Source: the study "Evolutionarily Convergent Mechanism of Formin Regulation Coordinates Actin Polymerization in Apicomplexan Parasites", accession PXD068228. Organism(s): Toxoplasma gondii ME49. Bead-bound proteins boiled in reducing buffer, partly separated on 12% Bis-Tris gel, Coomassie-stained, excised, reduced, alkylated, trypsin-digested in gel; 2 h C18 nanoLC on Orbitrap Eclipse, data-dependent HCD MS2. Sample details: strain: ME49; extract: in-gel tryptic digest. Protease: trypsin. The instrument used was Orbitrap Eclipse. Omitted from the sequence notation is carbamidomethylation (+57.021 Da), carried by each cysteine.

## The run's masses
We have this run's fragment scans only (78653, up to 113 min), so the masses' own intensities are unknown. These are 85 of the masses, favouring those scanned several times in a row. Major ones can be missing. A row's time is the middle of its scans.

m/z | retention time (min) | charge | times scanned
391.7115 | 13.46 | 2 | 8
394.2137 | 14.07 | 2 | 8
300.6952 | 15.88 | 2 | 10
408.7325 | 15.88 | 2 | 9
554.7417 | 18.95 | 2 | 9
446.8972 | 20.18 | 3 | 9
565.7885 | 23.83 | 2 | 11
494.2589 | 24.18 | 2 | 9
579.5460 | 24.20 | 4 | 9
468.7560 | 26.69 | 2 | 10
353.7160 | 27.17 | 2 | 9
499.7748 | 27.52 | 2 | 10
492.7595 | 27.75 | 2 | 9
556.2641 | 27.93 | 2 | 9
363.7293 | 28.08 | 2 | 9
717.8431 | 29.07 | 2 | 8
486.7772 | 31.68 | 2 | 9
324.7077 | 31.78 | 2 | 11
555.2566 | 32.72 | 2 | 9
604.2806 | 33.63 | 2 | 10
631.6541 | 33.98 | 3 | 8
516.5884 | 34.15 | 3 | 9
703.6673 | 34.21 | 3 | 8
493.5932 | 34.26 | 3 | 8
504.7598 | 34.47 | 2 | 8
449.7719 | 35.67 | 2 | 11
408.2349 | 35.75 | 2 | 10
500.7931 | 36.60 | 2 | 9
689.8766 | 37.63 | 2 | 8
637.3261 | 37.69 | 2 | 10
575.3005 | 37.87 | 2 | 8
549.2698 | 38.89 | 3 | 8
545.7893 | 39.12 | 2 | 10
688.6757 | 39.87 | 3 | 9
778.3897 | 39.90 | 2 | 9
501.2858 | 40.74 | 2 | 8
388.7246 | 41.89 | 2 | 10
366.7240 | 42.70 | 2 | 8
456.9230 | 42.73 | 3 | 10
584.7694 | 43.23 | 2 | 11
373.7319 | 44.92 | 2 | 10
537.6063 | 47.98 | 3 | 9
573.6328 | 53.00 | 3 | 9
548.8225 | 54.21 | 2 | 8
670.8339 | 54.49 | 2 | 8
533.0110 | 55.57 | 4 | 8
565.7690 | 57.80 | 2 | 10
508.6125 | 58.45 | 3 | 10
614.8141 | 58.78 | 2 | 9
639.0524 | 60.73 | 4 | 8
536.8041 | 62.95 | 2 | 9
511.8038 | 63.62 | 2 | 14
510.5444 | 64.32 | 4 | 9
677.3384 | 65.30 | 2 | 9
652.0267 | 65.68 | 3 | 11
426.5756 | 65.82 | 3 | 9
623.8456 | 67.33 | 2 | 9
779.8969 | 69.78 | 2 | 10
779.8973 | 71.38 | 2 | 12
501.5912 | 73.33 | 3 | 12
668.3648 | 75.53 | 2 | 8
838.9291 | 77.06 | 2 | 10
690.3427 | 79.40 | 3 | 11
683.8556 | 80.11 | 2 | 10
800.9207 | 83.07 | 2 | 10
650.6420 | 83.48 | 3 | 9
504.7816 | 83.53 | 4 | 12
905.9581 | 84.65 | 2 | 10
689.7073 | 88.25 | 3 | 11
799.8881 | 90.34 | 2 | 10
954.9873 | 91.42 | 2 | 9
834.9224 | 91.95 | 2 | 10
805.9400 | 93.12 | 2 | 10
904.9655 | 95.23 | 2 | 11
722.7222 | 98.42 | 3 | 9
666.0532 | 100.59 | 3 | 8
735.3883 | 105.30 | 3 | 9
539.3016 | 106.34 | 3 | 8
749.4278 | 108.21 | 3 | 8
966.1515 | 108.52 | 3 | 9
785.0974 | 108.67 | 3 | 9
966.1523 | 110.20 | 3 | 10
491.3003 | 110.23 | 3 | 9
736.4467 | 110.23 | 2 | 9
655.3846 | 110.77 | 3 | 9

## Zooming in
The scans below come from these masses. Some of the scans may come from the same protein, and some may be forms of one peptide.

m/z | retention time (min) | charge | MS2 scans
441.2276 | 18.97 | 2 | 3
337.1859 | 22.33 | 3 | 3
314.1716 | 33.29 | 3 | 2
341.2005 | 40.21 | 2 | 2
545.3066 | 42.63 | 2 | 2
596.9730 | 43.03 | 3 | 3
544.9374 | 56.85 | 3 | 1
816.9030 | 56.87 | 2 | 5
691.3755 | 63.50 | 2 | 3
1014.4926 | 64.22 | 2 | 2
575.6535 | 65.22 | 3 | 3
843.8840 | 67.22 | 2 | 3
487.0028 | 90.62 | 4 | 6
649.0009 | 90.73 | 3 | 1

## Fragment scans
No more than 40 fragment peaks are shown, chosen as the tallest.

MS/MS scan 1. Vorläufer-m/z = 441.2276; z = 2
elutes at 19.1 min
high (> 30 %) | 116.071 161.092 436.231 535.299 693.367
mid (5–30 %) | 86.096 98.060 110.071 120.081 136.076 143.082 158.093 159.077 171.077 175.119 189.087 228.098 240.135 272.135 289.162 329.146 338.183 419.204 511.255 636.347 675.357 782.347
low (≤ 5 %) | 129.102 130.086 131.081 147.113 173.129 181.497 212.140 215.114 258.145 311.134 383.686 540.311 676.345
What each peak is:
120.081 → immonium F
131.081 → int(TG-CO)
158.093 → y1-NH3
159.077 → int(TG)
161.092 → a2
171.077 → b2-H2O
175.119 → y1
189.087 → b2
215.114 → y2-NH3
228.098 → b3-H2O
240.135 → int(GTV-H2O)
258.145 → int(GTV)
272.135 → y3-NH3
289.162 → y3
329.146 → b4-H2O
338.183 → y7-H2O++
419.204 → y4-NH3
436.231 → y4
535.299 → y5
636.347 → y6
675.357 → y7-H2O
676.345 → y7-NH3
693.367 → y7
Call: STGTVFGGR
Certainty: 0.99
Also possible: none
Source protein: Uncharacterized protein (TGME49_232130, A0A125YLA3)

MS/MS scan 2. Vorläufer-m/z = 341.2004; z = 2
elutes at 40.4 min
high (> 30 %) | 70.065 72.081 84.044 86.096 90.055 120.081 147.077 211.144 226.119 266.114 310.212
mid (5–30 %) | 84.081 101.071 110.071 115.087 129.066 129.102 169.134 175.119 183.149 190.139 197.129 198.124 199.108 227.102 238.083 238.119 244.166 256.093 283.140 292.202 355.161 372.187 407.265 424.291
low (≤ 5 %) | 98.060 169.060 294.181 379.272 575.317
What each peak is:
70.065 → immonium P
72.081 → immonium V
84.044 → immonium Q-NH3
86.096 → immonium L/I
90.055 → y1
101.071 → immonium Q
129.066 → y2-H2O
147.077 → y2
169.134 → int(PV-CO)
183.149 → a2
197.129 → int(PV)
198.124 → int(PQ-CO)
211.144 → b2
226.119 → int(PQ)
283.140 → int(PQG)
292.202 → b3-H2O
294.181 → int(PVP)
310.212 → b3
355.161 → y4-NH3
372.187 → y4
379.272 → a4
407.265 → b4
575.317 → b6-NH3
Call: LPVPQGA
Certainty: 0.65
Also possible: none
Source protein: Uncharacterized protein (TGME49_232130, A0A125YLA3), if the peptide is right

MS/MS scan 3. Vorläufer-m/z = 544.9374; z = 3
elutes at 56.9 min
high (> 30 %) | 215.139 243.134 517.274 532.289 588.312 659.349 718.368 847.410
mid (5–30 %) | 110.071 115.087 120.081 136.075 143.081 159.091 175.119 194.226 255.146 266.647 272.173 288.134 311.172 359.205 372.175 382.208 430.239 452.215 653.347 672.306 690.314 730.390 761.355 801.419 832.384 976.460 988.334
What each peak is:
136.075 → immonium Y
175.119 → y1
255.146 → y2-NH3
272.173 → y2
311.172 → int(PAAA)
359.205 → y3
382.208 → int(PAAAA)
430.239 → y4
517.274 → y5
588.312 → y6
659.349 → y7
672.306 → b7-H2O
690.314 → b7
730.390 → y8
761.355 → b8
801.419 → y9
832.384 → b9
Call: EGYTPAAAAAAAASASPR
Certainty: 0.99
Also possible: none
Source protein: Transmembrane protein (TGME49_305810, S8G6T6)

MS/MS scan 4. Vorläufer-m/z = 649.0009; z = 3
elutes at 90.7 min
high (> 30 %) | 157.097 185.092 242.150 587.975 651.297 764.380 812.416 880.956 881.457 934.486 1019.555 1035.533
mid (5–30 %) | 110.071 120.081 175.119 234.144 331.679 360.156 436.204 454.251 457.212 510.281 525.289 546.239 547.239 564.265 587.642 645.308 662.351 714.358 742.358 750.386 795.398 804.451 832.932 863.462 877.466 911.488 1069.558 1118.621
What each peak is:
110.071 → immonium H
120.081 → immonium F
157.097 → a2
175.119 → y1
185.092 → b2
331.679 → y6++
360.156 → int(PFD)
454.251 → y4
457.212 → int(PPFD)
510.281 → y9++
525.289 → y5
546.239 → int(PFDW)
587.642 → y15+++
587.975 → y15+++ 13C
645.308 → int(PFDWV)
662.351 → y6
742.358 → int(PPFDWV)
880.956 → y15++
881.457 → y15++ 13C
1019.555 → y9
1118.621 → y10
Call: SPPPFDWVPFLHAAAHR
Certainty: 0.90
Also possible: none
Source protein: Transmembrane protein (TGME49_305810, S8G6T6)

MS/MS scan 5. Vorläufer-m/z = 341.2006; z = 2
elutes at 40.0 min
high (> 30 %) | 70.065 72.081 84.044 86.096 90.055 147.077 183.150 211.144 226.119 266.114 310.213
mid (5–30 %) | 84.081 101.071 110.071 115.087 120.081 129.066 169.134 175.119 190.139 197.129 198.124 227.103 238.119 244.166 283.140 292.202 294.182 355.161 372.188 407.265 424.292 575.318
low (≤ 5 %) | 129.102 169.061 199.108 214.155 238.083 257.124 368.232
What each peak is:
70.065 → immonium P
72.081 → immonium V
84.044 → immonium Q-NH3
86.096 → immonium L/I
90.055 → y1
101.071 → immonium Q
129.066 → y2-H2O
147.077 → y2
169.134 → int(PV-CO)
183.150 → a2
197.129 → int(PV)
198.124 → int(PQ-CO)
211.144 → b2
226.119 → int(PQ)
257.124 → y3-H2O
283.140 → int(PQG)
292.202 → b3-H2O
294.182 → int(PVP)
310.213 → b3
355.161 → y4-NH3
372.188 → y4
407.265 → b4
575.318 → b6-NH3
Call: LPVPQGA
Certainty: 0.70
Also possible: none
Source protein: Uncharacterized protein (TGME49_232130, A0A125YLA3), if the peptide is right

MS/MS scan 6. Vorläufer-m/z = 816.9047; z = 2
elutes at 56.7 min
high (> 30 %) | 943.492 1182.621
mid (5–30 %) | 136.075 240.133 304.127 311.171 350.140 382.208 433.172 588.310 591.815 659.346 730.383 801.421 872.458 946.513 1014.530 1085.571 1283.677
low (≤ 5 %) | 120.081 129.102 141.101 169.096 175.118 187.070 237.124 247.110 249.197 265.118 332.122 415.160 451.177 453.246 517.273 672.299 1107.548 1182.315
The same neutral mass as scan 3, at another charge and at about the same time. The peaks in common include scan 3's y1, y5, y6, y7, y8 and y9.
What each peak is:
136.075 → immonium Y
141.101 → int(PA-CO)
169.096 → int(PA)
175.118 → y1
187.070 → b2
237.124 → int(YT-CO)
240.133 → int(PAA)
247.110 → int(YT-H2O)
265.118 → int(YT)
311.171 → int(PAAA)
332.122 → b3-H2O
382.208 → int(PAAAA)
433.172 → b4-H2O
451.177 → b4
453.246 → int(PAAAAA)
517.273 → y5
588.310 → y6
591.815 → y14++
659.346 → y7
672.299 → b7-H2O
730.383 → y8
801.421 → y9
872.458 → y10
943.492 → y11
1014.530 → y12
1085.571 → y13
1182.621 → y14
1283.677 → y15
Call: EGYTPAAAAAAAASASPR
Certainty: 0.99
Also possible: none
Source protein: Transmembrane protein (TGME49_305810, S8G6T6)

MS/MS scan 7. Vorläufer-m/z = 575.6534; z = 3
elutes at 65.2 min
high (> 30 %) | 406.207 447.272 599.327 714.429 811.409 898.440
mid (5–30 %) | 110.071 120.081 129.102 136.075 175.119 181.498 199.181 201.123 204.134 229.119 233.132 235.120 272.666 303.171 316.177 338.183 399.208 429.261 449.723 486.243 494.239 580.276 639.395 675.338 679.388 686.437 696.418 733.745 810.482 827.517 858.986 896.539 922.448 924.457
What each peak is:
110.071 → immonium H
175.119 → y1
201.123 → int(IS)
229.119 → int(DL)
235.120 → b2
272.666 → b5++
316.177 → b3-H2O
399.208 → y3
406.207 → y7++
429.261 → b4-H2O
447.272 → b4
449.723 → y8++
486.243 → y4
599.327 → y5
639.395 → b6-H2O
686.437 → a7
696.418 → b7-H2O
714.429 → b7
811.409 → y7
827.517 → b8
896.539 → b9-H2O
898.440 → y8
Call: HPVLPLGISPDLSSHR
Certainty: 0.99
Also possible: none
Source protein: Casein kinase II subunit beta (TGME49_272400, A0A125YJS8)

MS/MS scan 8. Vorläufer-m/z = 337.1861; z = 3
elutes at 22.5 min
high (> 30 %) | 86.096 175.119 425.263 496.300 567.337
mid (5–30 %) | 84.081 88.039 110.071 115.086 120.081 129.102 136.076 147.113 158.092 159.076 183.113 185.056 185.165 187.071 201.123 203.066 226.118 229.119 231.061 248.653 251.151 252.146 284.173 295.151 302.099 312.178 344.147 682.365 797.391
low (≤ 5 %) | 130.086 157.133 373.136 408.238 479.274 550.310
What each peak is:
86.096 → immonium L/I
88.039 → immonium D
110.071 → immonium H
158.092 → y1-NH3
159.076 → int(DA-CO)
175.119 → y1
185.165 → a2
187.071 → int(DA)
201.123 → int(LD-CO)
203.066 → int(DD-CO)
229.119 → int(LD)
231.061 → int(DD)
248.653 → y4++
251.151 → int(LH)
284.173 → y5++
295.151 → y2-NH3
302.099 → int(DDA)
312.178 → y2
344.147 → int(LDD)
373.136 → int(DDAA)
408.238 → y3-NH3
425.263 → y3
479.274 → y4-NH3
496.300 → y4
550.310 → y5-NH3
567.337 → y5
682.365 → y6
797.391 → y7
Call: VLDDAALHR
Certainty: 0.99
Also possible: none
Source protein: Transmembrane protein (TGME49_305810, S8G6T6)

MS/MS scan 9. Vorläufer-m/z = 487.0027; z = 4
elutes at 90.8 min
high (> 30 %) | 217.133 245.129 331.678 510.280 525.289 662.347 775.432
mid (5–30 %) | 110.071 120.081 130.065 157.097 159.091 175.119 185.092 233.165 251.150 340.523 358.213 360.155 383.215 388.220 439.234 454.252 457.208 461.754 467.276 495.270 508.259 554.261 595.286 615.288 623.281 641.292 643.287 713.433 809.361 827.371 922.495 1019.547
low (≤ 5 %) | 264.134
Same neutral mass as scan 4, at another charge and at about the same time. The peaks in common include scan 4's b2, y1, y4, y5, y6, y6++, y9 and y9++.
What each peak is:
110.071 → immonium H
120.081 → immonium F
157.097 → a2
159.091 → immonium W
175.119 → y1
185.092 → b2
217.133 → int(PF-CO)
245.129 → int(PF)
251.150 → int(LH)
264.134 → b3-H2O
331.678 → y6++
340.523 → y9+++
358.213 → int(PFL)
360.155 → int(PFD)
383.215 → y3
388.220 → y7++
439.234 → int(PPPF)
454.252 → y4
457.208 → int(PPFD)
461.754 → y8++
495.270 → int(PFLH)
508.259 → b5-H2O
510.280 → y9++
525.289 → y5
554.261 → int(PPPFD)
623.281 → b6-H2O
641.292 → b6
643.287 → int(PPFDW)
662.347 → y6
775.432 → y7
809.361 → b7-H2O
827.371 → b7
922.495 → y8
1019.547 → y9
Call: SPPPFDWVPFLHAAAHR
Certainty: 0.99
Also possible: none
Source protein: Transmembrane protein (TGME49_305810, S8G6T6)

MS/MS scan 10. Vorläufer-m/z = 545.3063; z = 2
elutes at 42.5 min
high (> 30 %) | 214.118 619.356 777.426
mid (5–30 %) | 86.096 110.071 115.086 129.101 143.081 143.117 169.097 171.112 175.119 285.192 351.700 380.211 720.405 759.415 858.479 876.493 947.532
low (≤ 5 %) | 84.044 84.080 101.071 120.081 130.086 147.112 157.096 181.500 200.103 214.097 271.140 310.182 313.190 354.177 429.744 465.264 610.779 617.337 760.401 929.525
What each peak is:
115.086 → a2
120.081 → immonium F
129.101 → int(VG-CO)
143.081 → b2
143.117 → int(AV-CO)
157.096 → int(VG)
171.112 → int(AV)
175.119 → y1
214.118 → b3
285.192 → a4
310.182 → y5++
313.190 → b4
351.700 → y6-H2O++
380.211 → y7-H2O++
429.744 → y8-H2O++
465.264 → y9-H2O++
619.356 → y5
720.405 → y6
759.415 → y7-H2O
760.401 → y7-NH3
777.426 → y7
858.479 → y8-H2O
876.493 → y8
929.525 → y9-H2O
947.532 → y9
Call: AAAVGTPVFTR
Certainty: 0.99
Also possible: none
Source protein: Casein kinase II subunit beta (TGME49_272400, A0A125YJS8)

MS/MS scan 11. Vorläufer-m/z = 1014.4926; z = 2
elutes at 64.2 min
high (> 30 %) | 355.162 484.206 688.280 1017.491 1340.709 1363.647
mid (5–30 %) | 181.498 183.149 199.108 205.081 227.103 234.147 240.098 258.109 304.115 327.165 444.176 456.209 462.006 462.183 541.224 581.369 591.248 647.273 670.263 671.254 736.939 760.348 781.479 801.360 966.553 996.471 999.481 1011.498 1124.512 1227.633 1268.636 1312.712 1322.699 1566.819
What each peak is:
199.108 → int(EP-CO)
205.081 → y2
227.103 → int(EP)
240.098 → int(EQ-H2O)
258.109 → int(EQ)
304.115 → b3
355.162 → int(PEQ)
444.176 → y4-H2O
462.183 → y4
484.206 → int(PEQE)
541.224 → int(PEQEG)
647.273 → b7
670.263 → y6-H2O
671.254 → y6-NH3
688.280 → y6
760.348 → b8
801.360 → y7
999.481 → b10-H2O
1011.498 → y9
1017.491 → b10
1227.633 → b12
1268.636 → y11
1312.712 → a13
1322.699 → b13-H2O
1340.709 → b13
1566.819 → b15
Call: STDAGQSLKEPLLPEQEGE
Certainty: 0.90
Also possible: none
Source protein: Transmembrane protein (TGME49_305810, S8G6T6)

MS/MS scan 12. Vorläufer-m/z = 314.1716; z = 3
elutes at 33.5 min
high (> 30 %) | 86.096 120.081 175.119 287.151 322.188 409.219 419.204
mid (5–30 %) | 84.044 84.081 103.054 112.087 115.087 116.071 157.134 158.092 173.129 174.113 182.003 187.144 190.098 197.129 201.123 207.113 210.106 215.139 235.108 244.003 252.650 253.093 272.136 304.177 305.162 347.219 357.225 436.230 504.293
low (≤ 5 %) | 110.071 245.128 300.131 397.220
What each peak is:
86.096 → immonium L/I
112.087 → immonium R-NH3
120.081 → immonium F
158.092 → y1-NH3
173.129 → int(IS-CO)
175.119 → y1
201.123 → int(IS)
207.113 → int(SF-CO)
210.106 → b3++
235.108 → int(SF)
252.650 → y4-H2O++
272.136 → int(RD)
287.151 → b2-NH3
304.177 → b2
305.162 → y2-NH3
322.188 → y2
397.220 → y6++
409.219 → y3
419.204 → b3
504.293 → y4-H2O
Call: FRDISFR
Certainty: 0.99
Also possible: none
Source protein: Uncharacterized protein (TGME49_232130, A0A125YLA3)

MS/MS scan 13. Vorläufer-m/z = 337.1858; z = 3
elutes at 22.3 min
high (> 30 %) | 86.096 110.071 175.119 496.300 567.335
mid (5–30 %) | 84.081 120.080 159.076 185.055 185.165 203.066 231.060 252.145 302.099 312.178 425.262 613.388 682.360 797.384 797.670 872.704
Same precursor as scan 8 and at about the same time. Shared peaks include that scan's y1, y2, y3, y4, y5, y6 and y7.
What each peak is:
86.096 → immonium L/I
110.071 → immonium H
175.119 → y1
185.165 → a2
203.066 → int(DD-CO)
231.060 → int(DD)
302.099 → int(DDA)
312.178 → y2
425.262 → y3
496.300 → y4
567.335 → y5
682.360 → y6
797.384 → y7
Call: VLDDAALHR
Certainty: 0.99
Also possible: none
Source protein: Transmembrane protein (TGME49_305810, S8G6T6)

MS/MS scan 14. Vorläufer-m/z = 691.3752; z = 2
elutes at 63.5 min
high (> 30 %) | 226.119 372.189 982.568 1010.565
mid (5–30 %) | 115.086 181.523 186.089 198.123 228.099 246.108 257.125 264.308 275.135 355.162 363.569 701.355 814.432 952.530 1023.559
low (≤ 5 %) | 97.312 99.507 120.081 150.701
What each peak is:
186.089 → int(QG)
198.123 → int(PQ-CO)
226.119 → int(PQ)
228.099 → b3-H2O
246.108 → b3
257.125 → y3-H2O
275.135 → y3
355.162 → y4-NH3
372.189 → y4
701.355 → b7
814.432 → b8
952.530 → y9
982.568 → a10
1010.565 → b10
1023.559 → y10
Call: SSALADRLPVPQGA
Certainty: 0.99
Also possible: none
Source protein: Uncharacterized protein (TGME49_232130, A0A125YLA3)

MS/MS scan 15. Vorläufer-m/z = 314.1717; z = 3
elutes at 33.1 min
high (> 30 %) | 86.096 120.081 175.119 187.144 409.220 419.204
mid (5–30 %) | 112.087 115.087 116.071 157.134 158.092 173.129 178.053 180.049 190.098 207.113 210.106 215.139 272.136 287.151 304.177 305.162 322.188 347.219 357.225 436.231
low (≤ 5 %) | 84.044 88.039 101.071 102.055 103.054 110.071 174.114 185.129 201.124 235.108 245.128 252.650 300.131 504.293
The same precursor as scan 12 and at about the same time. Shared peaks include scan 12's b2, b3, b3++, y1, y2 and y3.
What each peak is:
86.096 → immonium L/I
88.039 → immonium D
112.087 → immonium R-NH3
120.081 → immonium F
158.092 → y1-NH3
173.129 → int(IS-CO)
175.119 → y1
201.124 → int(IS)
207.113 → int(SF-CO)
210.106 → b3++
235.108 → int(SF)
252.650 → y4-H2O++
272.136 → int(RD)
287.151 → b2-NH3
304.177 → b2
305.162 → y2-NH3
322.188 → y2
409.220 → y3
419.204 → b3
504.293 → y4-H2O
Call: FRDISFR
Certainty: 0.99
Also possible: none
Source protein: Uncharacterized protein (TGME49_232130, A0A125YLA3)

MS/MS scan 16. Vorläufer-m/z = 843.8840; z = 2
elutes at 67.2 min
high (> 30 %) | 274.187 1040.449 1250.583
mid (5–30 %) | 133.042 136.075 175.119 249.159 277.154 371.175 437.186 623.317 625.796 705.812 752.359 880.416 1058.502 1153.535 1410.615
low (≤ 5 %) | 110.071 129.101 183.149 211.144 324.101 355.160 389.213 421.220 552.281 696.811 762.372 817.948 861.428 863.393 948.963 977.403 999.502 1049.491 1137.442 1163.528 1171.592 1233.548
What each peak is:
133.042 → immonium C(cam)
136.075 → immonium Y
175.119 → y1
183.149 → int(PL-CO)
211.144 → int(PL)
249.159 → a2
274.187 → y2
277.154 → b2
324.101 → int(YC)
371.175 → int(CPL)
389.213 → y3
437.186 → b3
552.281 → y4
623.317 → y5
625.796 → y10++
696.811 → y11-H2O++
705.812 → y11++
752.359 → y6
863.393 → y7-NH3
880.416 → y7
1040.449 → y8
1153.535 → y9
1233.548 → y10-NH3
1250.583 → y10
1410.615 → y11
Call: LYCPLCQEAYDVR
Certainty: 0.99
Also possible: none
Source protein: Casein kinase II subunit beta (TGME49_272400, A0A125YJS8)

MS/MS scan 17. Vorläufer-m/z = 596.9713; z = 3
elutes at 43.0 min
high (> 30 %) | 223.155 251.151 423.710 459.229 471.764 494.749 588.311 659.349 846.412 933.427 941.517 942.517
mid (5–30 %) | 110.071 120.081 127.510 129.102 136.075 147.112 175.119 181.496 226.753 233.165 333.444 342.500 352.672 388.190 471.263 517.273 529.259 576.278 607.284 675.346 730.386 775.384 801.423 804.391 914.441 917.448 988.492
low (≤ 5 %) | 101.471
Compared with scan 6, the neutral mass is about 156.10 Da heavier. Recurring here: scan 6's y1, y5, y6, y7, y8 and y9. Moved by the same mass: that scan's b4 to 607.284 (b5 here).
What each peak is:
136.075 → immonium Y
175.119 → y1
352.672 → b6++
388.190 → b7++
423.710 → b8++
459.229 → b9++
494.749 → b10++
517.273 → y5
588.311 → y6
607.284 → b5
659.349 → y7
730.386 → y8
801.423 → y9
846.412 → b8
917.448 → b9
988.492 → b10
Call: REGYTPAAAAAAAASASPR
Certainty: 0.99
Also possible: none
Source protein: Transmembrane protein (TGME49_305810, S8G6T6)
Probable co-eluting peptide: LFEEVANESR (2+), giving y5 576.278, y6 675.346, y7 804.391, y8 933.427

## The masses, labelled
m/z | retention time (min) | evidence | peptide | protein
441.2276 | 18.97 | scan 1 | STGTVFGGR | Uncharacterized protein (A0A125YLA3)
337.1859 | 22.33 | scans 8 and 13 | VLDDAALHR | Transmembrane protein (S8G6T6)
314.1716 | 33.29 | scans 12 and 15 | FRDISFR | Uncharacterized protein (A0A125YLA3)
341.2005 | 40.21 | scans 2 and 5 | LPVPQGA (uncertain) | Uncharacterized protein (A0A125YLA3), if the peptide is right
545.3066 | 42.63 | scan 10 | AAAVGTPVFTR | Casein kinase II subunit beta (A0A125YJS8)
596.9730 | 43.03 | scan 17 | REGYTPAAAAAAAASASPR | Transmembrane protein (S8G6T6)
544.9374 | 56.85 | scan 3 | EGYTPAAAAAAAASASPR | Transmembrane protein (S8G6T6)
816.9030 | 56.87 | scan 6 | EGYTPAAAAAAAASASPR | Transmembrane protein (S8G6T6)
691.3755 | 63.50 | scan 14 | SSALADRLPVPQGA | Uncharacterized protein (A0A125YLA3)
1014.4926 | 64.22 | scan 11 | STDAGQSLKEPLLPEQEGE | Transmembrane protein (S8G6T6)
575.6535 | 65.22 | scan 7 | HPVLPLGISPDLSSHR | Casein kinase II subunit beta (A0A125YJS8)
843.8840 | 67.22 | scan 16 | LYCPLCQEAYDVR | Casein kinase II subunit beta (A0A125YJS8)
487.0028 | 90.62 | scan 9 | SPPPFDWVPFLHAAAHR | Transmembrane protein (S8G6T6)
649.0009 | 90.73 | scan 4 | SPPPFDWVPFLHAAAHR | Transmembrane protein (S8G6T6)

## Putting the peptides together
- Scans 1, 12, 14 and 15: 3 peptides of Uncharacterized protein (TGME49_232130, A0A125YLA3). These scans cover residues 404-410 and 424-446 of its 446 residues. Scans 2 and 5 may belong here too.
- Scans 3, 4, 6, 8, 9, 11, 13 and 17: 5 peptides of Transmembrane protein (TGME49_305810, S8G6T6). These scans cover residues 107-123, 230-238, 297-315 and 389-407 of its 407 residues.
- Scans 7, 10 and 16: 3 peptides of Casein kinase II subunit beta (TGME49_272400, A0A125YJS8). These scans cover residues 60-70, 193-208 and 211-223 of its 361 residues.